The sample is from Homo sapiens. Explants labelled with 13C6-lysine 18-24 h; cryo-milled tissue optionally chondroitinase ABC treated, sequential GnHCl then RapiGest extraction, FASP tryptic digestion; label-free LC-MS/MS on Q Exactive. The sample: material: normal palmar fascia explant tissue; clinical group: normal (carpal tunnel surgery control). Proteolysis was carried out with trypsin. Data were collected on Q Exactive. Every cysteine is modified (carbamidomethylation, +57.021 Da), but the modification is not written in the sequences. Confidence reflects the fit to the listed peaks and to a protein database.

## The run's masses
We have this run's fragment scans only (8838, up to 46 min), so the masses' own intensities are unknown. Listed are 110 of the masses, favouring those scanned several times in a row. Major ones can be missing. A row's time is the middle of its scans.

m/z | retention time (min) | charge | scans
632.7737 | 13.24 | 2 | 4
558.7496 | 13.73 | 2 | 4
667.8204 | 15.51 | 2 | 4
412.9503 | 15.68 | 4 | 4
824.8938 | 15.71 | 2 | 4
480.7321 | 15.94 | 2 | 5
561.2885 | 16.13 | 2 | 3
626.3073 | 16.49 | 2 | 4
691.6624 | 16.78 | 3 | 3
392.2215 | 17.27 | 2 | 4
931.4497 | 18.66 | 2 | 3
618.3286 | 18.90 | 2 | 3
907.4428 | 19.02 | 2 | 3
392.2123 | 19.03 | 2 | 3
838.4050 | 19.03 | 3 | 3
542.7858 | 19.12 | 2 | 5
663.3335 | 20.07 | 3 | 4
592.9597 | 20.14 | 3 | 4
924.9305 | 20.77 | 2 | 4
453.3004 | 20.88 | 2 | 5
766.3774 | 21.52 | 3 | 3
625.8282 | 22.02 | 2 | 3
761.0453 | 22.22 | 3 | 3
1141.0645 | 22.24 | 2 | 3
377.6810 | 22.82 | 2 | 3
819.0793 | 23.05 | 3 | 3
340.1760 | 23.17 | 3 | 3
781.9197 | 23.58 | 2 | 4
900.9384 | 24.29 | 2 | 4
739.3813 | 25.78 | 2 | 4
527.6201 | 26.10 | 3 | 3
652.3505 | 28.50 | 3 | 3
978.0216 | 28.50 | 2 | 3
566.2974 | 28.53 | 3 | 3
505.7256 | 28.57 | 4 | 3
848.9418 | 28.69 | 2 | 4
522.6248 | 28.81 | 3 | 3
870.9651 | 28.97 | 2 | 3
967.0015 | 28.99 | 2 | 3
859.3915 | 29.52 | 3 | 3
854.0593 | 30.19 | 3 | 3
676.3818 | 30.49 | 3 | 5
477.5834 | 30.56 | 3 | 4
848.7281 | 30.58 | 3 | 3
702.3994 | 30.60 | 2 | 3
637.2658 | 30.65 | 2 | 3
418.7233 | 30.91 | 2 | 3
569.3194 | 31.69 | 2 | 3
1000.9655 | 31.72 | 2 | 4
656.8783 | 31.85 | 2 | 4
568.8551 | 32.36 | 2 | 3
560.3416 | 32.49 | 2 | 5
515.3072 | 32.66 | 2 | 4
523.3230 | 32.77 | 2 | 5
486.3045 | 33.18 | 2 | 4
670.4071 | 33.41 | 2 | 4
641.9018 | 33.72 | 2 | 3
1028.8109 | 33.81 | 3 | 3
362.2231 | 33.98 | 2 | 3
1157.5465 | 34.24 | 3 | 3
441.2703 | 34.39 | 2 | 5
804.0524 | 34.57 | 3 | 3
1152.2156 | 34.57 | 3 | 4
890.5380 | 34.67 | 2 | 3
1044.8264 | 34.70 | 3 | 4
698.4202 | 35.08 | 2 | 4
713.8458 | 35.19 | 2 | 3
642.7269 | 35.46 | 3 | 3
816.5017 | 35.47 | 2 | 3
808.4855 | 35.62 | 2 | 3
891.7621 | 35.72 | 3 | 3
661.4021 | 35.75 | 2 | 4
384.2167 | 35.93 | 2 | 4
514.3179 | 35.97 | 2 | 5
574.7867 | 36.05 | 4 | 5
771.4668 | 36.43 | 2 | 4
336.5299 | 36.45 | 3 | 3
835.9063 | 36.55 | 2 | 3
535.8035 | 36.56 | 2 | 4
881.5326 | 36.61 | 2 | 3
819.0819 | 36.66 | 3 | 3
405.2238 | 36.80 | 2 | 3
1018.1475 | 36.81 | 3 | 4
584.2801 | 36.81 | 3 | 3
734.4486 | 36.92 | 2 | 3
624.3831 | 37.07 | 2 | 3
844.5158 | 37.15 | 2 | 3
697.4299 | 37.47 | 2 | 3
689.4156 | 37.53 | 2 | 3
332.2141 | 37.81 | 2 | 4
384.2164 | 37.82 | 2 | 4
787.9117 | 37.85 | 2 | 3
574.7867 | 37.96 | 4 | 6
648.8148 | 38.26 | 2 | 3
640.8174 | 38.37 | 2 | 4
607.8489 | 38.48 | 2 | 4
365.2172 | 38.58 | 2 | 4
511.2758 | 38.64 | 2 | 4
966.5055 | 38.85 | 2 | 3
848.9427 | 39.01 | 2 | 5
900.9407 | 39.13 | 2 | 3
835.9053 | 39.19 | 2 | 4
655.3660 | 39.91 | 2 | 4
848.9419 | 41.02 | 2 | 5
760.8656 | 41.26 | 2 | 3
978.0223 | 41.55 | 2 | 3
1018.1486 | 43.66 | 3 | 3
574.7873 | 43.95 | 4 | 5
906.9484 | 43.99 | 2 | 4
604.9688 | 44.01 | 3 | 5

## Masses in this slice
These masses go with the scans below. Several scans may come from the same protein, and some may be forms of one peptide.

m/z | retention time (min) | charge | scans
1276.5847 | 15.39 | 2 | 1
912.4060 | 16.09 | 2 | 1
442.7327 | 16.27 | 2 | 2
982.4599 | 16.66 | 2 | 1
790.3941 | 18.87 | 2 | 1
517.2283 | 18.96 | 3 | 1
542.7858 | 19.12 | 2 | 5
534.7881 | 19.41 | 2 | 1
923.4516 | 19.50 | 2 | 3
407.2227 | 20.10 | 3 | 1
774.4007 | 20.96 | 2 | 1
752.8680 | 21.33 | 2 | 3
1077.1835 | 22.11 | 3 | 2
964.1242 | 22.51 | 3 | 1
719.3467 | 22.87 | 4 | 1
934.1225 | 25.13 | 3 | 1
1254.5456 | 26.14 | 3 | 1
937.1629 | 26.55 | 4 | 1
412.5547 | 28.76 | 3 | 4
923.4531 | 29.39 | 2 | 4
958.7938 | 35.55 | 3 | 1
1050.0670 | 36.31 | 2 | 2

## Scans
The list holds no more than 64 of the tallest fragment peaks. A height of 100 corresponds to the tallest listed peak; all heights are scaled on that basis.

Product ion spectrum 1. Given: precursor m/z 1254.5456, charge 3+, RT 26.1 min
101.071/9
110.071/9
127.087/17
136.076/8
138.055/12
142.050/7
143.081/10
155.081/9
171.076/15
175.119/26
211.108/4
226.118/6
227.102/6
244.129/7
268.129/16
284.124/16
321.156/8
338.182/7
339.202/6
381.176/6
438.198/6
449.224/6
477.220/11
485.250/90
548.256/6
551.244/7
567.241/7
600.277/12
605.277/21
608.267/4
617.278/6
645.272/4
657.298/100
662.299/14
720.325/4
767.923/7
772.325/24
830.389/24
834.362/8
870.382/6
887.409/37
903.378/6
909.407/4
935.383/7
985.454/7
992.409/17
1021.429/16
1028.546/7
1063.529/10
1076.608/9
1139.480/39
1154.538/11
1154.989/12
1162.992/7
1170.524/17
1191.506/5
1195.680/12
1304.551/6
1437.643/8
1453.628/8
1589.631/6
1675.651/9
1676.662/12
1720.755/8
Possible peptides: {"GPQGHQGPAGP(+15.99)P(+15.99)GPP(+15.99)GP(+15.99)P(+15.99)GPP(+15.99)GVSGGGYDFGYDGDFYR": "30%", "GPQGHQGPAGPP(+15.99)GP(+15.99)P(+15.99)GP(+15.99)P(+15.99)GPP(+15.99)GVSGGGYDFGYDGDFYR": "30%", "GPQGHQGPAGP(+15.99)P(+15.99)GP(+15.99)P(+15.99)GPP(+15.99)GPP(+15.99)GVSGGGYDFGYDGDFYR": "10%"}
Positional isomers that this scan does not fully resolve.
Fragment assignments (best match):
y(1): 175.119
y(2): 338.182
y(3): 485.250
y(4): 600.277
y(5): 657.298
y(6): 772.325
y(7): 935.383
y(8): 992.409
y(9): 1139.480
y(15): 1675.651
y(19)++: 1021.429
y(22)++: 1162.992
y(23)++: 1191.506
b(2): 155.081
b(5): 477.220
b(6): 605.277
b(7): 662.299
b(9): 830.389
b(10): 887.409
b(13): 1170.524
b(16): 1437.643
b(19): 1720.755
b(20)++: 909.407
y(2)-NH3: 321.156
b(7)-NH3: 645.272
b(10)-NH3: 870.382
b(12)-H2O++: 548.256
a(2): 127.087
a(5): 449.224
internal-GP(+15.99)-CO: 143.081
internal-GP(+15.99): 171.076
internal-PP(+15.99): 211.108
internal-PQ: 226.118
internal-P(+15.99)P(+15.99): 227.102
internal-GVS: 244.129
internal-P(+15.99)GP: 268.129
internal-GP(+15.99)P(+15.99): 284.124
internal-P(+15.99)P(+15.99)GP: 381.176
internal-P(+15.99)GPP(+15.99)G: 438.198
internal-P(+15.99)P(+15.99)GPP(+15.99)G: 551.244
Imm-Q: 101.071
Imm-H: 110.071
Imm-Y: 136.076
y(15) isotope: 1676.662

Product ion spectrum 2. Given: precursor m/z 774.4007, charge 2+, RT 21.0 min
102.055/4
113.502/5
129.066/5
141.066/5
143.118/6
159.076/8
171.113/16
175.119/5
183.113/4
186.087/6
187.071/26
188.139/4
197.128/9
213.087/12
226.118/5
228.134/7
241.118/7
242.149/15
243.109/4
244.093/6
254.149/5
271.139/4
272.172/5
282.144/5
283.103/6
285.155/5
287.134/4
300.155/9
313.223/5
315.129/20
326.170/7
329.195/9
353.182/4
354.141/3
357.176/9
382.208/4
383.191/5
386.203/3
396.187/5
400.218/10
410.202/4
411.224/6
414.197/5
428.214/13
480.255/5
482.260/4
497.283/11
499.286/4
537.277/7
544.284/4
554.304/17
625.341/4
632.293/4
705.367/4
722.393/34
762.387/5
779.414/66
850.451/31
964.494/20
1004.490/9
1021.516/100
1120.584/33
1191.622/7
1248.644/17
Possible peptides: {"GEIGAVGNAGPAGPAGPR": "99%"}
Fragment assignments:
y(1): 175.119
y(2): 272.172
y(3): 329.195
y(5): 497.283
y(6): 554.304
y(7): 625.341
y(8): 722.393
y(9): 779.414
y(10): 850.451
y(11): 964.494
y(12): 1021.516
y(13): 1120.584
y(14): 1191.622
y(15): 1248.644
b(2): 187.071
b(3): 300.155
b(4): 357.176
b(5): 428.214
y(5)-NH3: 480.255
y(6)-NH3: 537.277
y(8)-NH3: 705.367
y(9)-NH3: 762.387
y(12)-NH3: 1004.490
b(3)-H2O: 282.144
b(5)-H2O: 410.202
a(2): 159.076
a(5): 400.218
internal-GA: 129.066
internal-IG-CO: 143.118
internal-IG: 171.113
internal-NA: 186.087
internal-AGP: 226.118
internal-GAV: 228.134
internal-IGA: 242.149
internal-GNA: 243.109
internal-VGN: 271.139
internal-GAVG: 285.155
Imm-E: 102.055

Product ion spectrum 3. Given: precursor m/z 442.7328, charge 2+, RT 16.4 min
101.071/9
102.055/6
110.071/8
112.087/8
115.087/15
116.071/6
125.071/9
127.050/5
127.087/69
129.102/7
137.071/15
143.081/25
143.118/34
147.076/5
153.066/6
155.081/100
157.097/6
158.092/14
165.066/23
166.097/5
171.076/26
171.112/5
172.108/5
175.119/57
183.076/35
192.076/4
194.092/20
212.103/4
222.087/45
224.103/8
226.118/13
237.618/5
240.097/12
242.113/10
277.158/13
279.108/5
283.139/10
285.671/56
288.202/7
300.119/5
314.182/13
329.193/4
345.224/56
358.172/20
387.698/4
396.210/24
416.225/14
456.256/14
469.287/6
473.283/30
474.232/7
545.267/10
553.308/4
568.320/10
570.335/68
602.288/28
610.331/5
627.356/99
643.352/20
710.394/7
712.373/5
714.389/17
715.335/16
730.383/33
Possible peptides: unknown

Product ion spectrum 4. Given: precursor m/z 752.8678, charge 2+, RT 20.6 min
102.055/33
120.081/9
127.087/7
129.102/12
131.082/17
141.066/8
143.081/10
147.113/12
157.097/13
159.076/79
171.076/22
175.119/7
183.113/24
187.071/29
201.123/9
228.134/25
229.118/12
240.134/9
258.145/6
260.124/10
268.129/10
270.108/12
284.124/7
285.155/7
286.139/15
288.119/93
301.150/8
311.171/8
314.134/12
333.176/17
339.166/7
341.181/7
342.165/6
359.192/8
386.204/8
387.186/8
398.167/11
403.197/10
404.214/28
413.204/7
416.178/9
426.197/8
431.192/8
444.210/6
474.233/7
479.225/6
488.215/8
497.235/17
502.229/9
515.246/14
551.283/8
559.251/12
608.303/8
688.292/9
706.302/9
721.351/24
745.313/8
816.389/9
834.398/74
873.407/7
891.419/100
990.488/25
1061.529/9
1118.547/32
Possible peptides: {"TGEVGAVGP(+15.99)P(+15.99)GFAGEK": "90%"}
Fragment assignments:
y(1): 147.113
y(3): 333.176
y(4): 404.214
y(5): 551.283
y(6): 608.303
y(7): 721.351
y(8): 834.398
y(9): 891.419
y(10): 990.488
y(11): 1061.529
y(12): 1118.547
b(2): 159.076
b(3): 288.119
b(4): 387.186
b(5): 444.210
b(6): 515.246
y(1)-H2O: 129.102
y(2)-H2O: 258.145
y(4)-H2O: 386.204
y(8)-H2O: 816.389
y(9)-H2O: 873.407
b(2)-H2O: 141.066
b(3)-H2O: 270.108
b(5)-H2O: 426.197
b(6)-H2O: 497.235
a(2): 131.082
a(3): 260.124
a(4): 359.192
internal-GP(+15.99)-CO: 143.081
internal-VG: 157.097
internal-GP(+15.99): 171.076
internal-GE: 187.071
internal-EV-CO: 201.123
internal-VGA: 228.134
internal-EV: 229.118
internal-GEV-H2O: 268.129
internal-GP(+15.99)P(+15.99): 284.124
internal-GAVG: 285.155
internal-GEV: 286.139
internal-AVGP(+15.99): 341.181
internal-P(+15.99)P(+15.99)GF: 431.192
internal-P(+15.99)P(+15.99)GFA: 502.229
internal-P(+15.99)P(+15.99)GFAG: 559.251
Imm-E: 102.055
Imm-F: 120.081

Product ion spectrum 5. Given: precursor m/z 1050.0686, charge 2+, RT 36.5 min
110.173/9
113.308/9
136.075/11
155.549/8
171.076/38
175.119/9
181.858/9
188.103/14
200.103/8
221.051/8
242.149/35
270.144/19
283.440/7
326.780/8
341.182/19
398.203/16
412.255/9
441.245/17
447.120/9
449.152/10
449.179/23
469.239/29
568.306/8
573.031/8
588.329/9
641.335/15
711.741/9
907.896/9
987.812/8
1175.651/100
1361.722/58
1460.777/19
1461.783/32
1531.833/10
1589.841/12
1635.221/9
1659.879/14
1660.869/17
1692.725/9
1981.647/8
Possible peptides: {"GLP(+15.99)GVAGAVGEPGPLGIAGPP(+15.99)GAR": "35%"}
Fragment assignments:
y(1): 175.119
y(7): 641.335
y(13): 1175.651
y(13)++: 588.329
y(15): 1361.722
y(16): 1460.777
y(17): 1531.833
y(19): 1659.879
b(4): 341.182
b(7): 568.306
internal-AGA: 200.103
internal-GIA: 242.149
internal-P(+15.99)GV: 270.144
internal-P(+15.99)GVAG: 398.203
internal-P(+15.99)GVAGA: 469.239
y(16) isotope: 1461.783
y(19) isotope: 1660.869

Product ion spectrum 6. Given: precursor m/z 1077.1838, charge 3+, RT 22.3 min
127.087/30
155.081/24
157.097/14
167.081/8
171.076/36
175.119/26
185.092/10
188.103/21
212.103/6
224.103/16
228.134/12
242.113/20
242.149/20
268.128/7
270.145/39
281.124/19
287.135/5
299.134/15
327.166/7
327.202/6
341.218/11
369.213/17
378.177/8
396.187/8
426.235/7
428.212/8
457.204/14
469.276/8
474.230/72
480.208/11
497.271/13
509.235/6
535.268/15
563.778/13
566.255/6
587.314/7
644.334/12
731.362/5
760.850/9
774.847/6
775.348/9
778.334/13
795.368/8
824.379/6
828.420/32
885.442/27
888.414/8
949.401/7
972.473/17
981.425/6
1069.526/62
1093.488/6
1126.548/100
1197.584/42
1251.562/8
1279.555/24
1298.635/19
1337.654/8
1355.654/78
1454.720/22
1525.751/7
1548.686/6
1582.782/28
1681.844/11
Possible peptides: {"GPSGPP(+15.99)GP(+15.99)DGNKGEP(+15.99)GVVGAVGTAGPSGPSGLP(+15.99)GER": "65%"}
Fragment assignments:
y(1): 175.119
y(4): 474.230
y(5): 587.314
y(6): 644.334
y(7): 731.362
y(8): 828.420
y(9): 885.442
y(10): 972.473
y(11): 1069.526
y(11)++: 535.268
y(12): 1126.548
y(12)++: 563.778
y(13): 1197.584
y(14): 1298.635
y(15): 1355.654
y(16): 1454.720
y(17): 1525.751
y(18): 1582.782
y(19): 1681.844
b(2): 155.081
b(3): 242.113
b(4): 299.134
b(5): 396.187
b(6): 509.235
b(7): 566.255
b(12): 1093.488
b(14): 1279.555
b(17): 1548.686
b(17)++: 774.847
b(18)++: 824.379
b(20)++: 888.414
y(2)-NH3: 287.135
y(4)-NH3: 457.204
y(15)-H2O: 1337.654
b(3)-H2O: 224.103
b(4)-H2O: 281.124
b(5)-H2O: 378.177
a(2): 127.087
a(14): 1251.562
internal-GV: 157.097
internal-PS-H2O: 167.081
internal-P(+15.99)G: 171.076
internal-PS: 185.092
internal-VGA: 228.134
internal-GPP(+15.99): 268.128
internal-P(+15.99)GV: 270.145
internal-TAGP: 327.166
internal-VVGA: 327.202
internal-P(+15.99)GVV: 369.213
internal-P(+15.99)GVVG: 426.235
internal-KGEP(+15.99): 428.212
internal-P(+15.99)GVVGA: 497.271
b(17)++ isotope: 775.348

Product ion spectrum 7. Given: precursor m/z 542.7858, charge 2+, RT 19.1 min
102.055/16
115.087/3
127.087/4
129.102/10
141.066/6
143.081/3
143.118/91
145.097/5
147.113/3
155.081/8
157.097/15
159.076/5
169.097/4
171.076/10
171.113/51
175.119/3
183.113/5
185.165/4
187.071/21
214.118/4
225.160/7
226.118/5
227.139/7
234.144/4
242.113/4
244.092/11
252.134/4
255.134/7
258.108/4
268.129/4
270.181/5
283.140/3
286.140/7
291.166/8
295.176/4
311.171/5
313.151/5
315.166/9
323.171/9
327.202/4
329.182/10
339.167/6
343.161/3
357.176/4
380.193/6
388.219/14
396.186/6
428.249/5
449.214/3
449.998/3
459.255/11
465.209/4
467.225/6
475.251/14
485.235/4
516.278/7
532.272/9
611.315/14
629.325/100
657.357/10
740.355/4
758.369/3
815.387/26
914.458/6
Possible peptides: {"GLVGEP(+15.99)GPAGSK": "60%", "GLVGEPGP(+15.99)AGSK": "10%"}
Positional isomers that this scan does not fully resolve.
Fragment assignments (best match):
y(1): 147.113
y(2): 234.144
y(3): 291.166
y(5): 459.255
y(6): 516.278
y(7): 629.325
y(7)++: 315.166
y(8): 758.369
y(9): 815.387
y(10): 914.458
b(2): 171.113
b(3): 270.181
b(4): 327.202
y(1)-H2O: 129.102
y(7)-H2O: 611.315
y(8)-H2O: 740.355
y(10)-NH3++: 449.214
a(2): 143.118
internal-GP-CO: 127.087
internal-P(+15.99)G-CO: 143.081
internal-GP: 155.081
internal-VG: 157.097
internal-GE-CO: 159.076
internal-PA: 169.097
internal-P(+15.99)G: 171.076
internal-GE: 187.071
internal-GPA: 226.118
internal-P(+15.99)GP: 268.129
internal-GPAG: 283.140
internal-VGE: 286.140
internal-PAGS: 313.151
internal-P(+15.99)GPA: 339.167
internal-P(+15.99)GPAG: 396.186
Imm-E: 102.055

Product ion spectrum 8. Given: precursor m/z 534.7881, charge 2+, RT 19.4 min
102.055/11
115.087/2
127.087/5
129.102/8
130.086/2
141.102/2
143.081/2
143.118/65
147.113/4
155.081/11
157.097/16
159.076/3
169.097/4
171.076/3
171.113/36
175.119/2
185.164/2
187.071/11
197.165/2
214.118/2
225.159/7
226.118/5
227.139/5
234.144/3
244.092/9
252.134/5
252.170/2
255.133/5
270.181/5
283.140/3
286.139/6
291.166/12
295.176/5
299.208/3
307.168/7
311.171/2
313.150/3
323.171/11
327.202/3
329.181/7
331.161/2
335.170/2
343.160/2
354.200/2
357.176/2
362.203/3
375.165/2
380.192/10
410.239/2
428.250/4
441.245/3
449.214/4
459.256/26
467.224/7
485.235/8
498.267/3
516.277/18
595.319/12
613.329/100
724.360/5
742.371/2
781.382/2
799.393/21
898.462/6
Possible peptides: {"GLVGEPGPAGSK": "99%"}
Fragment assignments:
y(1): 147.113
y(2): 234.144
y(3): 291.166
y(4): 362.203
y(5): 459.256
y(6): 516.277
y(7): 613.329
y(7)++: 307.168
y(8): 742.371
y(9): 799.393
y(10): 898.462
b(2): 171.113
b(3): 270.181
b(4): 327.202
y(1)-H2O: 129.102
y(1)-NH3: 130.086
y(5)-H2O: 441.245
y(6)-H2O: 498.267
y(7)-H2O: 595.319
y(8)-H2O: 724.360
y(9)-H2O: 781.382
b(3)-H2O: 252.170
a(2): 143.118
a(4): 299.208
internal-PG-CO: 127.087
internal-PA-CO: 141.102
internal-PG: 155.081
internal-VG: 157.097
internal-GE-CO: 159.076
internal-PA: 169.097
internal-GE: 187.071
internal-GPA: 226.118
internal-PGP: 252.134
internal-GPAG: 283.140
internal-VGE: 286.139
internal-PAGS: 313.150
internal-PGPA: 323.171
internal-PGPAG: 380.192
internal-PGPAGS: 467.224
Imm-E: 102.055

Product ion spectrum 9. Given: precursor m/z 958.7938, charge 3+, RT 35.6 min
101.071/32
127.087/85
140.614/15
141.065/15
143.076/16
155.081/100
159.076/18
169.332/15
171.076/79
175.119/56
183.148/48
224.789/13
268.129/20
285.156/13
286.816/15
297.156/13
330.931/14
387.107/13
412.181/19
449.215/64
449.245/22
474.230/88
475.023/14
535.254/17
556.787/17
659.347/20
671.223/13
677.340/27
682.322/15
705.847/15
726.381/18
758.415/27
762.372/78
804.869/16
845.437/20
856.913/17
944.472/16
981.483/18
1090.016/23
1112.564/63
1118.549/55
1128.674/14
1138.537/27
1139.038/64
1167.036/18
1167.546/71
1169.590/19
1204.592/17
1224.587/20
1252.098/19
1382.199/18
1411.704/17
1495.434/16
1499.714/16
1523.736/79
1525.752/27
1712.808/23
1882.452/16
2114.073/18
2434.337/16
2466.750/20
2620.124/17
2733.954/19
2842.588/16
Possible peptides: {"GEQGPP(+15.99)GPP(+15.99)GFQGLP(+15.99)GPSGPAGEVGKP(+15.99)GER": "35%"}
Fragment assignments:
y(1): 175.119
y(4): 474.230
y(6): 659.347
y(7): 758.415
y(9): 944.472
y(11): 1112.564
y(11)++: 556.787
y(12): 1169.590
y(14)++: 677.340
y(15)++: 705.847
y(16): 1523.736
y(16)++: 762.372
y(23)++: 1118.549
y(26)++: 1252.098
y(24)-NH3++: 1138.537
a(2): 159.076
internal-GPP(+15.99): 268.129
internal-EQGP: 412.181
Imm-Q: 101.071
y(24)-NH3++ isotope: 1139.038

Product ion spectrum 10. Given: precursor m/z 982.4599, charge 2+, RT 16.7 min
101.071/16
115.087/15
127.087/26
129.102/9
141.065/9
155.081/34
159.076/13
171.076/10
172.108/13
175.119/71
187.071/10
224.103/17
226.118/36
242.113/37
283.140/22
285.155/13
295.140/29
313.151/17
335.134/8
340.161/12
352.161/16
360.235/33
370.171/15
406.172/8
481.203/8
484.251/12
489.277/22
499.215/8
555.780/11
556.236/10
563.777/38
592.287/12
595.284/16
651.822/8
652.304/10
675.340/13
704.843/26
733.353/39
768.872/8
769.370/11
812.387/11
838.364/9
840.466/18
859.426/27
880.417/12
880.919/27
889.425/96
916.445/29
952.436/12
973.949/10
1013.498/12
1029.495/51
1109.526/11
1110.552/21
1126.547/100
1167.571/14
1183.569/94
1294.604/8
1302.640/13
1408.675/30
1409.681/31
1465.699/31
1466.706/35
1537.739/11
Possible peptides: {"GEPGSAGPQGPP(+15.99)GPSGEEGKR": "70%"}
Fragment assignments:
y(1): 175.119
y(3): 360.235
y(4): 489.277
y(6): 675.340
y(8): 859.426
y(9): 916.445
y(10): 1029.495
y(11): 1126.547
y(11)++: 563.777
y(12): 1183.569
y(12)++: 592.287
y(14): 1408.675
y(14)++: 704.843
y(15): 1465.699
y(15)++: 733.353
y(16)++: 768.872
y(17)++: 812.387
y(19)++: 889.425
b(2): 187.071
b(6): 499.215
b(7): 556.236
b(10): 838.364
y(11)-NH3: 1109.526
y(13)-NH3: 1294.604
y(19)-H2O++: 880.417
y(19)-NH3++: 880.919
b(6)-H2O: 481.203
a(2): 159.076
parent-NH3++: 973.949
internal-PG-CO: 127.087
internal-PG: 155.081
internal-P(+15.99)G: 171.076
internal-PGS-H2O: 224.103
internal-PQ: 226.118
internal-PGS: 242.113
internal-GPQ: 283.140
internal-PGSA: 313.151
internal-GPQG: 340.161
internal-PGSAG: 370.171
Imm-Q: 101.071
y(16)++ isotope: 769.370
y(14) isotope: 1409.681
y(15) isotope: 1466.706

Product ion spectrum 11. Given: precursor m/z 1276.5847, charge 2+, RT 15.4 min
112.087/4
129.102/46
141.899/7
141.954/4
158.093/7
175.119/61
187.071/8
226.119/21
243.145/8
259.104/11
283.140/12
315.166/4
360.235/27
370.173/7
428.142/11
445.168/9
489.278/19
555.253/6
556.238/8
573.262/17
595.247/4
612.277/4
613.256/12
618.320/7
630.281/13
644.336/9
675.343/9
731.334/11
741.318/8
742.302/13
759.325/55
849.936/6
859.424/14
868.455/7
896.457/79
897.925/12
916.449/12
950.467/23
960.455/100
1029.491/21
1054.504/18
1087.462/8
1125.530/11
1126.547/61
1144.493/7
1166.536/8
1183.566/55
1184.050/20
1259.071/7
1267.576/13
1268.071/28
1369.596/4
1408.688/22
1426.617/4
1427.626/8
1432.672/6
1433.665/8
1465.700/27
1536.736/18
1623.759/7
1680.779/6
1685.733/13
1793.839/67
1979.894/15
Possible peptides: {"GESGNKGEP(+15.99)GSAGPQGPP(+15.99)GPSGEEGKR": "90%"}
Fragment assignments:
y(1): 175.119
y(3): 360.235
y(4): 489.278
y(5): 618.320
y(6): 675.343
y(8): 859.424
y(9): 916.449
y(10): 1029.491
y(11): 1126.547
y(12): 1183.566
y(14): 1408.688
y(15): 1465.700
y(16): 1536.736
y(17): 1623.759
y(18): 1680.779
y(19): 1793.839
y(21): 1979.894
y(22)++: 1054.504
b(2): 187.071
b(5): 445.168
b(6): 573.262
b(7): 630.281
b(8): 759.325
b(12): 1087.462
b(13): 1144.493
b(15): 1369.596
b(16): 1426.617
y(1)-NH3: 158.093
y(12)-NH3: 1166.536
b(5)-NH3: 428.142
b(6)-H2O: 555.253
b(6)-NH3: 556.238
b(7)-H2O: 612.277
b(7)-NH3: 613.256
b(8)-H2O: 741.318
b(8)-NH3: 742.302
a(8): 731.334
parent-H2O++: 1267.576
parent-NH3++: 1268.071
internal-PQ: 226.119
internal-NK: 243.145
internal-SGN: 259.104
internal-GPQ: 283.140
internal-KGE: 315.166
Imm-R-NH3: 112.087

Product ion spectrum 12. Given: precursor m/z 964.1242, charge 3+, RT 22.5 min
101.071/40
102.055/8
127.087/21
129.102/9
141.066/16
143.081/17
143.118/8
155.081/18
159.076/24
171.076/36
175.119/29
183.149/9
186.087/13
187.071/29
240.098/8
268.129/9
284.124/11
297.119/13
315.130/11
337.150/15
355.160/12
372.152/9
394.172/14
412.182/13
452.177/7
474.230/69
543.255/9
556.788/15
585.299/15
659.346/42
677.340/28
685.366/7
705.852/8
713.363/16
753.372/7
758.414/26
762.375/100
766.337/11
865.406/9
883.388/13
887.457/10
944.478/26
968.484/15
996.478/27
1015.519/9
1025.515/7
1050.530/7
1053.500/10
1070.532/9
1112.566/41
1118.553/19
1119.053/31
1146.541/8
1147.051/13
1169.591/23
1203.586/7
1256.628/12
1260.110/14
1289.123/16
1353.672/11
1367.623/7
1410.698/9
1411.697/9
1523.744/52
Possible peptides: {"GEQGP(+15.99)P(+15.99)GPP(+15.99)GFQGLP(+15.99)GPSGPAGEVGKP(+15.99)GER": "70%"}
Fragment assignments:
y(1): 175.119
y(4): 474.230
y(6): 659.346
y(7): 758.414
y(8): 887.457
y(9): 944.478
y(10): 1015.519
y(11): 1112.566
y(11)++: 556.788
y(12): 1169.591
y(12)++: 585.299
y(13): 1256.628
y(14): 1353.672
y(14)++: 677.340
y(15): 1410.698
y(15)++: 705.852
y(16): 1523.744
y(16)++: 762.375
y(23)++: 1118.553
y(25)++: 1203.586
y(26)++: 1260.110
b(2): 187.071
b(3): 315.130
b(4): 372.152
b(14): 1367.623
y(16)-H2O++: 753.372
b(3)-H2O: 297.119
a(2): 159.076
internal-GP-CO: 127.087
internal-GP(+15.99)-CO: 143.081
internal-GP: 155.081
internal-GP(+15.99): 171.076
internal-QG: 186.087
internal-P(+15.99)GP: 268.129
internal-GP(+15.99)P(+15.99): 284.124
internal-P(+15.99)GPS: 355.160
internal-QGP(+15.99)P(+15.99): 412.182
internal-PP(+15.99)GFQ: 543.255
Imm-Q: 101.071
Imm-E: 102.055
y(23)++ isotope: 1119.053
y(15) isotope: 1411.697

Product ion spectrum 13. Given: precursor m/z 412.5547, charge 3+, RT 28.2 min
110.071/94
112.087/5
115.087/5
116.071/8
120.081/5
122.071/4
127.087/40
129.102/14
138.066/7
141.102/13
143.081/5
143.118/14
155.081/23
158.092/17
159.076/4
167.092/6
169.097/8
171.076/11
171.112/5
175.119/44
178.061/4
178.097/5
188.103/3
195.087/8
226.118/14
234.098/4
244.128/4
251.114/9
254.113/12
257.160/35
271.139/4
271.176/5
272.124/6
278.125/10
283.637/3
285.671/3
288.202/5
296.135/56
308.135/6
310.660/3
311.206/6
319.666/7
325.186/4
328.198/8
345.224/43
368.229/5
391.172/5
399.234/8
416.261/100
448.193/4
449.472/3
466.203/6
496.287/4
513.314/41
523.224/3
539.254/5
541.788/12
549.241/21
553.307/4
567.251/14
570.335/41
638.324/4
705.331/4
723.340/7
Possible peptides: {"TGHP(+15.99)GTVGPAGIR": "75%"}
Fragment assignments:
y(1): 175.119
y(2): 288.202
y(3): 345.224
y(4): 416.261
y(5): 513.314
y(5)++: 257.160
y(6): 570.335
y(6)++: 285.671
b(2): 159.076
b(3): 296.135
b(5): 466.203
b(6): 567.251
b(8): 723.340
y(1)-NH3: 158.092
y(2)-NH3: 271.176
y(3)-NH3: 328.198
y(4)-NH3: 399.234
y(5)-NH3: 496.287
y(6)-NH3: 553.307
b(3)-H2O: 278.125
b(4)-H2O: 391.172
b(5)-H2O: 448.193
b(6)-H2O: 549.241
b(8)-H2O: 705.331
a(6): 539.254
internal-GP-CO: 127.087
internal-PA-CO: 141.102
internal-P(+15.99)G-CO: 143.081
internal-GI-CO: 143.118
internal-GP: 155.081
internal-GH-CO: 167.092
internal-PA: 169.097
internal-P(+15.99)G: 171.076
internal-GI: 171.112
internal-GH: 195.087
internal-GPA: 226.118
internal-HP(+15.99): 251.114
internal-P(+15.99)GT-H2O: 254.113
internal-P(+15.99)GT: 272.124
internal-GHP(+15.99): 308.135
internal-VGPA: 325.186
Imm-H: 110.071
Imm-R-NH3: 112.087

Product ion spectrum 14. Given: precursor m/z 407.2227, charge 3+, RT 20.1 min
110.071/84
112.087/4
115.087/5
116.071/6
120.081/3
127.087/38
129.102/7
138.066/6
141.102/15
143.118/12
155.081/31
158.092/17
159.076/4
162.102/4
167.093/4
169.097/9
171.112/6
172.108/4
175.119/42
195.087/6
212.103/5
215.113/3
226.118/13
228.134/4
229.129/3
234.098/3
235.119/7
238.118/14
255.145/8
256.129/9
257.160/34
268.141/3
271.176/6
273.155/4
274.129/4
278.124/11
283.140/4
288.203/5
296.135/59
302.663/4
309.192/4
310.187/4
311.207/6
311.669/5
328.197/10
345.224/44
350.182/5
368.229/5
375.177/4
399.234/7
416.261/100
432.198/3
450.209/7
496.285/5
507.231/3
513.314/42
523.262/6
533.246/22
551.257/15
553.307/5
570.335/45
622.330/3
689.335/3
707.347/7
Possible peptides: {"TGHPGTVGPAGIR": "99%"}
Fragment assignments:
y(1): 175.119
y(2): 288.203
y(3): 345.224
y(4): 416.261
y(5): 513.314
y(5)++: 257.160
y(6): 570.335
b(2): 159.076
b(3): 296.135
b(5): 450.209
b(6): 551.257
b(8): 707.347
y(1)-NH3: 158.092
y(2)-NH3: 271.176
y(3)-NH3: 328.197
y(4)-NH3: 399.234
y(5)-NH3: 496.285
y(6)-NH3: 553.307
b(3)-H2O: 278.124
b(4)-H2O: 375.177
b(5)-H2O: 432.198
b(6)-H2O: 533.246
b(8)-H2O: 689.335
a(3): 268.141
a(6): 523.262
internal-PG-CO: 127.087
internal-PA-CO: 141.102
internal-GI-CO: 143.118
internal-PG: 155.081
internal-GH-CO: 167.093
internal-PA: 169.097
internal-GI: 171.112
internal-GH: 195.087
internal-GPA: 226.118
internal-HP: 235.119
internal-PGT-H2O: 238.118
internal-PGT: 256.129
internal-GPAG: 283.140
Imm-H: 110.071
Imm-R-NH3: 112.087

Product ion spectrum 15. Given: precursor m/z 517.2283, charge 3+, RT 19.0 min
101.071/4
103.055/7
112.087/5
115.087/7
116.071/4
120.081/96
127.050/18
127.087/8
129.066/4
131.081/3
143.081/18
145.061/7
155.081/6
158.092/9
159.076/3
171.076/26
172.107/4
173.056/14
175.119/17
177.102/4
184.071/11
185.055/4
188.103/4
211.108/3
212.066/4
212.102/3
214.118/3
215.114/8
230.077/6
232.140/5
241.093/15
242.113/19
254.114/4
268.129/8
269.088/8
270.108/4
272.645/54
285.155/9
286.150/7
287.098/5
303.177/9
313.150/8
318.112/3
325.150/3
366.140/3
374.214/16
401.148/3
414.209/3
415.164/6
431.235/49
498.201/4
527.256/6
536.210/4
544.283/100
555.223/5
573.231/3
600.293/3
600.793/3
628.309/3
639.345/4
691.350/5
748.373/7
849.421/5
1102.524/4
Possible peptides: {"GDGGPP(+15.99)GM(+15.99)TGFP(+15.99)GAAGR": "70%"}
Fragment assignments:
y(1): 175.119
y(2): 232.140
y(3): 303.177
y(4): 374.214
y(5): 431.235
y(6): 544.283
y(6)++: 272.645
y(7): 691.350
y(8): 748.373
y(9): 849.421
b(2): 173.056
b(3): 230.077
b(4): 287.098
y(1)-NH3: 158.092
y(2)-NH3: 215.114
y(3)-NH3: 286.150
y(5)-NH3: 414.209
y(6)-NH3: 527.256
y(12)-CH4SO: 1102.524
b(3)-H2O: 212.066
b(4)-H2O: 269.088
b(5)-H2O: 366.140
b(7)-H2O: 536.210
a(2): 145.061
internal-GA-CO: 101.071
internal-AA-CO: 115.087
internal-GP-CO: 127.087
internal-GA: 129.066
internal-TG-CO: 131.081
internal-AA: 143.081
internal-GP: 155.081
internal-TG: 159.076
internal-P(+15.99)G: 171.076
internal-PP(+15.99): 211.108
internal-GGP: 212.102
internal-P(+15.99)GA: 242.113
internal-GPP(+15.99): 268.129
internal-P(+15.99)GAA: 313.150
internal-P(+15.99)GM(+15.99): 318.112
internal-GGPP(+15.99): 325.150
internal-PP(+15.99)GM(+15.99): 415.164
internal-PP(+15.99)GM(+15.99)TG: 573.231
Imm-R-NH3: 112.087
Imm-F: 120.081

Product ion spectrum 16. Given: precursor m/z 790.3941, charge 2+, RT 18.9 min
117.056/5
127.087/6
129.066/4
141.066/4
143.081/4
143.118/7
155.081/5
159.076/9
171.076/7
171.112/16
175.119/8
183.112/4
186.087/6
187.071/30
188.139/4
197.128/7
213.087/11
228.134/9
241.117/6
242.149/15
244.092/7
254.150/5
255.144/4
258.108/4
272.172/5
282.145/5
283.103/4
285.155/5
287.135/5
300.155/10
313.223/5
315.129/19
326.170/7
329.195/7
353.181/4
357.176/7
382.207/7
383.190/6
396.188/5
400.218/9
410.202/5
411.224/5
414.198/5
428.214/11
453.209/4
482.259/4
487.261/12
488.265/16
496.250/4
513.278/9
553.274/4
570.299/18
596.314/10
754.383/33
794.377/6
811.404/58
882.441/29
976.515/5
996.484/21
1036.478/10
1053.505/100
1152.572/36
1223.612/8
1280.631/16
Compared with scan 2, the neutral mass is about 31.99 Da heavier. Shared peaks include that scan's b(2), b(3), b(4), b(5), y(1), y(2) and y(3). Moved by the same mass: that scan's y(8) to 754.383, y(9) to 811.404, y(10) to 882.441, y(11) to 996.484, y(12) to 1053.505.
Possible peptides: {"GEIGAVGNAGP(+15.99)AGP(+15.99)AGPR": "70%"}
Fragment assignments:
y(1): 175.119
y(2): 272.172
y(3): 329.195
y(5): 513.278
y(6): 570.299
y(8): 754.383
y(9): 811.404
y(10): 882.441
y(11): 996.484
y(12): 1053.505
y(13): 1152.572
y(14): 1223.612
y(15): 1280.631
b(2): 187.071
b(3): 300.155
b(4): 357.176
b(5): 428.214
y(2)-NH3: 255.144
y(5)-NH3: 496.250
y(6)-NH3: 553.274
y(9)-NH3: 794.377
y(12)-NH3: 1036.478
b(3)-H2O: 282.145
b(5)-H2O: 410.202
a(2): 159.076
a(5): 400.218
internal-GP-CO: 127.087
internal-GA: 129.066
internal-GP(+15.99)-CO: 143.081
internal-IG-CO: 143.118
internal-GP: 155.081
internal-GP(+15.99): 171.076
internal-IG: 171.112
internal-NA: 186.087
internal-GAV: 228.134
internal-IGA: 242.149
internal-GAVG: 285.155

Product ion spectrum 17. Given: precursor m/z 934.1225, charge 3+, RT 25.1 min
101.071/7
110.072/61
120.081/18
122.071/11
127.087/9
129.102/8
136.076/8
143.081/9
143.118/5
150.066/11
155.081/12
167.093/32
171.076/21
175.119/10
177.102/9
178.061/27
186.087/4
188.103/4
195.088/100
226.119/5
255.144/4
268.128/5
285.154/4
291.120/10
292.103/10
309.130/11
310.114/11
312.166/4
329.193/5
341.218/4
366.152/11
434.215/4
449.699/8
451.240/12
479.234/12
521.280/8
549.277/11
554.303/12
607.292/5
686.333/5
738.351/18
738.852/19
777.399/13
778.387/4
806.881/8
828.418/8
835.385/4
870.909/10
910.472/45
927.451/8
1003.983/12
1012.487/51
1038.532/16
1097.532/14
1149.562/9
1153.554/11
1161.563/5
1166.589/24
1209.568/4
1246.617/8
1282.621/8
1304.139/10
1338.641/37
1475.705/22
Possible peptides: {"GHNGLQGLP(+15.99)GIAGHHGDQGAP(+15.99)GSVGPAGPR": "75%"}
Fragment assignments:
y(1): 175.119
y(3): 329.193
y(6): 554.303
y(10): 910.472
y(12): 1038.532
y(13): 1166.589
y(15): 1338.641
y(16): 1475.705
y(16)++: 738.351
y(17)++: 806.881
y(18)++: 835.385
y(19)++: 870.909
y(20)++: 927.451
y(22)++: 1012.487
y(24)++: 1097.532
y(25)++: 1161.563
y(27)++: 1246.617
b(2): 195.088
b(3): 309.130
b(4): 366.152
b(5): 479.234
b(6): 607.292
b(8): 777.399
y(2)-NH3: 255.144
y(3)-NH3: 312.166
y(13)-NH3: 1149.562
b(3)-H2O: 291.120
b(3)-NH3: 292.103
a(2): 167.093
a(5): 451.240
internal-GP-CO: 127.087
internal-P(+15.99)G-CO: 143.081
internal-GP: 155.081
internal-P(+15.99)G: 171.076
internal-QG: 186.087
internal-GPA: 226.119
internal-NGL: 285.154
internal-HGD: 310.114
internal-P(+15.99)GIAGH: 549.277
Imm-Q: 101.071
Imm-H: 110.072
y(16)++ isotope: 738.852

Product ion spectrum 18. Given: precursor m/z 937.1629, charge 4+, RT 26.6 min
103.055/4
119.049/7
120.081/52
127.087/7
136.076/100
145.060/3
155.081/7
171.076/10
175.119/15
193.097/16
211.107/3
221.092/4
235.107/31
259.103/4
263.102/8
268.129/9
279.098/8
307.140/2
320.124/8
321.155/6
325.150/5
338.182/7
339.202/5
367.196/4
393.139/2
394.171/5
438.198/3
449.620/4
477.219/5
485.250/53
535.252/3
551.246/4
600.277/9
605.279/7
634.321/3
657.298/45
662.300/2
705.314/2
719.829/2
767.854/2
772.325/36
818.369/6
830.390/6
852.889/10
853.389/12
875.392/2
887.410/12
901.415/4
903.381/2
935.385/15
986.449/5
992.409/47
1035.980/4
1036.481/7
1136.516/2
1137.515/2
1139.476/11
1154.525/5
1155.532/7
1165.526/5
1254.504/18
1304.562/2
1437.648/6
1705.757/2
Possible peptides: {"GPQGHQGPAGPP(+15.99)GP(+15.99)P(+15.99)GPP(+15.99)GPP(+15.99)GVSGGGYDFGYDGDFYR": "60%"}
Fragment assignments:
y(1): 175.119
y(2): 338.182
y(3): 485.250
y(4): 600.277
y(5): 657.298
y(6): 772.325
y(7): 935.385
y(8): 992.409
y(9): 1139.476
y(10): 1254.504
b(2): 155.081
b(5): 477.219
b(6): 605.279
b(7): 662.300
b(9): 830.390
b(10): 887.410
b(13): 1154.525
b(16): 1437.648
b(17)++: 767.854
b(19)++: 852.889
b(20)++: 901.415
b(22)++: 986.449
b(23)++: 1035.980
b(26)++: 1136.516
y(2)-NH3: 321.155
b(13)-NH3: 1137.515
a(2): 127.087
internal-SG: 145.060
internal-P(+15.99)G: 171.076
internal-GY-CO: 193.097
internal-PP(+15.99): 211.107
internal-GY: 221.092
internal-DF-CO: 235.107
internal-SGGG: 259.103
internal-DF: 263.102
internal-GPP(+15.99): 268.129
internal-YD: 279.098
internal-DFG: 320.124
internal-GPP(+15.99)G: 325.150
internal-PP(+15.99)GV: 367.196
internal-GGYD: 393.139
internal-P(+15.99)GPP(+15.99)G: 438.198
internal-P(+15.99)GPP(+15.99)GP: 535.252
internal-PP(+15.99)GP(+15.99)P(+15.99)G: 551.246
Imm-F: 120.081
Imm-Y: 136.076
b(19)++ isotope: 853.389
b(23)++ isotope: 1036.481
b(13) isotope: 1155.532

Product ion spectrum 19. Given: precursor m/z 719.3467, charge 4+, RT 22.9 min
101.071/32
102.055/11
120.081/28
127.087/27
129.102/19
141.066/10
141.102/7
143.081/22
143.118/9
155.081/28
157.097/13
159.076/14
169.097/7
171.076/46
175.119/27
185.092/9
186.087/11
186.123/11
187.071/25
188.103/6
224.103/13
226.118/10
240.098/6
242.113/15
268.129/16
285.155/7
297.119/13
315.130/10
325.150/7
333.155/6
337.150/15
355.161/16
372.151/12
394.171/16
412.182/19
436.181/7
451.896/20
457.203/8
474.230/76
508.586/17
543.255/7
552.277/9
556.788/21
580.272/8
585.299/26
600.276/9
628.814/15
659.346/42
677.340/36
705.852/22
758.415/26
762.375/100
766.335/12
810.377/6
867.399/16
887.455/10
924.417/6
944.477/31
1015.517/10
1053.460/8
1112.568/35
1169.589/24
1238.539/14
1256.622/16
Possible peptides: {"GEQGPP(+15.99)GPP(+15.99)GFQGLP(+15.99)GPSGPAGEVGKP(+15.99)GER": "60%"}
Fragment assignments:
y(1): 175.119
y(4): 474.230
y(6): 659.346
y(7): 758.415
y(8): 887.455
y(9): 944.477
y(10): 1015.517
y(11): 1112.568
y(11)++: 556.788
y(12): 1169.589
y(12)++: 585.299
y(13): 1256.622
y(13)++: 628.814
y(14)++: 677.340
y(14)+++: 451.896
y(15)++: 705.852
y(16)++: 762.375
y(16)+++: 508.586
b(2): 187.071
b(3): 315.130
b(4): 372.151
b(11): 1053.460
b(13): 1238.539
y(4)-NH3: 457.203
b(3)-H2O: 297.119
a(2): 159.076
internal-GP-CO: 127.087
internal-VG-CO: 129.102
internal-PA-CO: 141.102
internal-P(+15.99)G-CO: 143.081
internal-GP: 155.081
internal-VG: 157.097
internal-PA: 169.097
internal-P(+15.99)G: 171.076
internal-PS: 185.092
internal-QG: 186.087
internal-GK: 186.123
internal-GPS-H2O: 224.103
internal-GPA: 226.118
internal-GPS: 242.113
internal-GPP(+15.99): 268.129
internal-GPP(+15.99)G: 325.150
internal-GFQ: 333.155
internal-P(+15.99)GPS: 355.161
internal-EQGP: 412.182
internal-PP(+15.99)GFQ: 543.255
internal-PP(+15.99)GFQG: 600.276
Imm-Q: 101.071
Imm-E: 102.055
Imm-F: 120.081

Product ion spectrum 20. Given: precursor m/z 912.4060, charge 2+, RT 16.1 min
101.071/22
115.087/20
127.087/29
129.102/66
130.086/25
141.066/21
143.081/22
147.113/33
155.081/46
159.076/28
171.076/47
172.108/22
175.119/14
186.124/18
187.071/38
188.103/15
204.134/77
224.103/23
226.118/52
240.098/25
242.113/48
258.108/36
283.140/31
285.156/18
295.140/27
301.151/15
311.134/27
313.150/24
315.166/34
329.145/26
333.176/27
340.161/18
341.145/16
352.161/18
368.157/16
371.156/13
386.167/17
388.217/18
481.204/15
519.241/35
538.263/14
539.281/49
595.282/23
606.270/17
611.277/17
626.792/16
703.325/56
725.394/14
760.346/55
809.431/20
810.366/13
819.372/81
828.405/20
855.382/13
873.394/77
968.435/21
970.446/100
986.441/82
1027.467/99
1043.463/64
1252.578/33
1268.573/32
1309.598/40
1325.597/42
Possible peptides: {"GEPGSAGPQGP(+15.99)P(+15.99)GPSGEEGK": "35%", "GEP(+15.99)GSAGPQGPP(+15.99)GPSGEEGK": "20%", "GEPGSAGP(+15.99)QGPP(+15.99)GPSGEEGK": "15%"}
Positional isomers that this scan does not fully resolve.
Fragment assignments (best match):
y(1): 147.113
y(2): 204.134
y(3): 333.176
y(5): 519.241
y(6): 606.270
y(7): 703.325
y(8): 760.346
y(9): 873.394
y(10): 986.441
y(11): 1043.463
y(13): 1268.573
y(14): 1325.597
y(18)++: 819.372
b(2): 187.071
b(4): 341.145
y(1)-H2O: 129.102
y(1)-NH3: 130.086
y(2)-H2O: 186.124
y(3)-H2O: 315.166
y(9)-H2O: 855.382
y(10)-H2O: 968.435
y(18)-H2O++: 810.366
b(6)-H2O: 481.204
a(2): 159.076
a(4): 313.150
internal-PG-CO: 127.087
internal-GP(+15.99)-CO: 143.081
internal-PG: 155.081
internal-GP(+15.99): 171.076
internal-PGS-H2O: 224.103
internal-PQ: 226.118
internal-PGS: 242.113
internal-GPQ: 283.140
internal-GPQG: 340.161
internal-EPGS: 371.156
Imm-Q: 101.071

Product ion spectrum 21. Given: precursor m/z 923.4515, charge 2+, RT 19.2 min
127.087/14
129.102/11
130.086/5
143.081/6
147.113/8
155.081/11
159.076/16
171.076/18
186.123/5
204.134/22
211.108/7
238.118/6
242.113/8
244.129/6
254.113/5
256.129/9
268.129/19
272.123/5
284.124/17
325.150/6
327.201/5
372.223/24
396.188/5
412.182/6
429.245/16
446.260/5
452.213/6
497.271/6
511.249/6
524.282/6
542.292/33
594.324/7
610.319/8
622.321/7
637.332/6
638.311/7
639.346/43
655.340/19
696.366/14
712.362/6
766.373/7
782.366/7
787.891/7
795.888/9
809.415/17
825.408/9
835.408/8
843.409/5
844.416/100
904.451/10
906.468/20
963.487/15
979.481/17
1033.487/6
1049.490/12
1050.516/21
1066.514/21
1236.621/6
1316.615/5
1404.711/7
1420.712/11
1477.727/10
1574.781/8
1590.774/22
Possible peptides: {"TGPP(+15.99)GPSGISGPP(+15.99)GP(+15.99)P(+15.99)GPAGK": "45%", "TGPP(+15.99)GPSGISGP(+15.99)P(+15.99)GPP(+15.99)GPAGK": "15%"}
Positional isomers that this scan does not fully resolve.
Fragment assignments (best match):
y(1): 147.113
y(2): 204.134
y(4): 372.223
y(5): 429.245
y(6): 542.292
y(7): 655.340
y(8): 712.362
y(9): 825.408
y(11): 979.481
y(12): 1066.514
y(14): 1236.621
y(16): 1420.712
y(17): 1477.727
y(18): 1590.774
y(18)++: 795.888
y(19)++: 844.416
b(2): 159.076
b(3): 256.129
y(1)-H2O: 129.102
y(1)-NH3: 130.086
y(2)-H2O: 186.123
y(7)-NH3: 638.311
y(12)-NH3: 1049.490
y(19)-H2O++: 835.408
b(3)-H2O: 238.118
internal-GP-CO: 127.087
internal-P(+15.99)G-CO: 143.081
internal-GP: 155.081
internal-P(+15.99)G: 171.076
internal-PP(+15.99): 211.108
internal-GPS: 242.113
internal-GPP(+15.99): 268.129
internal-P(+15.99)GP(+15.99): 284.124
internal-GPP(+15.99)G: 325.150
internal-P(+15.99)GPAG: 396.188
internal-P(+15.99)GPSG: 412.182
internal-PP(+15.99)GPS: 452.213

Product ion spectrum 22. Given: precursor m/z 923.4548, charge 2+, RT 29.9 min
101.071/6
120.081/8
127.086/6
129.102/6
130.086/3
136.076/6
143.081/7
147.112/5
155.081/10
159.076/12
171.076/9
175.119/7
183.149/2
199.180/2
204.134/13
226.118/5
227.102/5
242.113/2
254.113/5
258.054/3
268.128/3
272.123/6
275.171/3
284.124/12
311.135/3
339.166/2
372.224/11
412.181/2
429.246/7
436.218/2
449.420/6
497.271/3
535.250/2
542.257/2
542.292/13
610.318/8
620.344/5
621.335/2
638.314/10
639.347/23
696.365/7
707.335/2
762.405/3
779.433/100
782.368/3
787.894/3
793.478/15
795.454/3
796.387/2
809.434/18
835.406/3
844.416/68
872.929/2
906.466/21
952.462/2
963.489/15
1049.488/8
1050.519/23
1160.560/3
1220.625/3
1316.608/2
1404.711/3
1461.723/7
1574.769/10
Possible peptides: {"TGP(+15.99)P(+15.99)GPSGISGPP(+15.99)GPP(+15.99)GPAGK": "70%"}
Fragment assignments:
y(1): 147.112
y(2): 204.134
y(3): 275.171
y(4): 372.224
y(5): 429.246
y(6): 542.292
y(7): 639.347
y(8): 696.365
y(10): 906.466
y(11): 963.489
y(12): 1050.519
y(14): 1220.625
y(16): 1404.711
y(17): 1461.723
y(18): 1574.769
y(18)++: 787.894
y(19)++: 844.416
y(20)++: 872.929
b(2): 159.076
b(3): 272.123
b(9): 796.387
y(1)-H2O: 129.102
y(1)-NH3: 130.086
y(19)-H2O++: 835.406
b(3)-H2O: 254.113
internal-GP-CO: 127.086
internal-GP(+15.99)-CO: 143.081
internal-GP: 155.081
internal-GP(+15.99): 171.076
internal-GPA: 226.118
internal-P(+15.99)P(+15.99): 227.102
internal-GPS: 242.113
internal-P(+15.99)GP: 268.128
internal-GP(+15.99)P(+15.99): 284.124
internal-P(+15.99)GPA: 339.166
internal-P(+15.99)GPSG: 412.181
internal-PP(+15.99)GPA: 436.218
internal-PP(+15.99)GPP(+15.99)G: 535.250

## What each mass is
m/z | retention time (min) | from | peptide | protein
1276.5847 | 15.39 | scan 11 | GESGNKGEP(+15.99)GSAGPQGPP(+15.99)GPSGEEGKR | COL1A2
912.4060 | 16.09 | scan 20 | GEPGSAGPQGP(+15.99)P(+15.99)GPSGEEGK (only a guess) | COL1A2, if the peptide is right
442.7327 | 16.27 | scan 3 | unknown | -
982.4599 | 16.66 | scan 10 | GEPGSAGPQGPP(+15.99)GPSGEEGKR (uncertain) | COL1A2, if the peptide is right
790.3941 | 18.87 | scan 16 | GEIGAVGNAGP(+15.99)AGP(+15.99)AGPR (uncertain) | COL1A2, if the peptide is right
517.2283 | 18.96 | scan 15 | GDGGPP(+15.99)GM(+15.99)TGFP(+15.99)GAAGR (uncertain) | COL1A2, if the peptide is right
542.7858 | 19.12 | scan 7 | GLVGEP(+15.99)GPAGSK (uncertain) | COL1A2, if the peptide is right
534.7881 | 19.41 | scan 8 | GLVGEPGPAGSK | COL1A2
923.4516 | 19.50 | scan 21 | TGPP(+15.99)GPSGISGPP(+15.99)GP(+15.99)P(+15.99)GPAGK (only a guess) | COL1A2, if the peptide is right
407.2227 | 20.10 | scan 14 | TGHPGTVGPAGIR | COL1A2
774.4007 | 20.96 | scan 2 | GEIGAVGNAGPAGPAGPR | COL1A2
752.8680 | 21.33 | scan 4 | TGEVGAVGP(+15.99)P(+15.99)GFAGEK | COL1A2
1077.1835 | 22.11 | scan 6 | GPSGPP(+15.99)GP(+15.99)DGNKGEP(+15.99)GVVGAVGTAGPSGPSGLP(+15.99)GER (uncertain) | COL1A2, if the peptide is right
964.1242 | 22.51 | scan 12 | GEQGP(+15.99)P(+15.99)GPP(+15.99)GFQGLP(+15.99)GPSGPAGEVGKP(+15.99)GER (uncertain) | COL1A2, if the peptide is right
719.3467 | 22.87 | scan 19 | GEQGPP(+15.99)GPP(+15.99)GFQGLP(+15.99)GPSGPAGEVGKP(+15.99)GER (uncertain) | COL1A2, if the peptide is right
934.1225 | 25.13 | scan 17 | GHNGLQGLP(+15.99)GIAGHHGDQGAP(+15.99)GSVGPAGPR (uncertain) | COL1A2, if the peptide is right
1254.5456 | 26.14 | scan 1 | GPQGHQGPAGP(+15.99)P(+15.99)GPP(+15.99)GP(+15.99)P(+15.99)GPP(+15.99)GVSGGGYDFGYDGDFYR (only a guess) | COL1A2, if the peptide is right
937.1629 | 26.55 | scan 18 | GPQGHQGPAGPP(+15.99)GP(+15.99)P(+15.99)GPP(+15.99)GPP(+15.99)GVSGGGYDFGYDGDFYR (uncertain) | COL1A2, if the peptide is right
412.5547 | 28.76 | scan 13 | TGHP(+15.99)GTVGPAGIR (uncertain) | COL1A2, if the peptide is right
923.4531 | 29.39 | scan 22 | TGP(+15.99)P(+15.99)GPSGISGPP(+15.99)GPP(+15.99)GPAGK (uncertain) | COL1A2, if the peptide is right
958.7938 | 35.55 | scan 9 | GEQGPP(+15.99)GPP(+15.99)GFQGLP(+15.99)GPSGPAGEVGKP(+15.99)GER (only a guess) | COL1A2, if the peptide is right
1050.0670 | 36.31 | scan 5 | GLP(+15.99)GVAGAVGEPGPLGIAGPP(+15.99)GAR (only a guess) | COL1A2, if the peptide is right

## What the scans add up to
- Scans 2, 4, 8, 11 and 14: 5 peptides of Collagen alpha-2(I) chain (COL1A2, P08123). These scans cover residues 265-282, 343-381, 831-846 and 1068-1080 of its 1366 residues. Scans 1, 5, 6, 7, 9, 10, 12, 13, 15, 16, 17, 18, 19, 20, 21 and 22 may belong here too.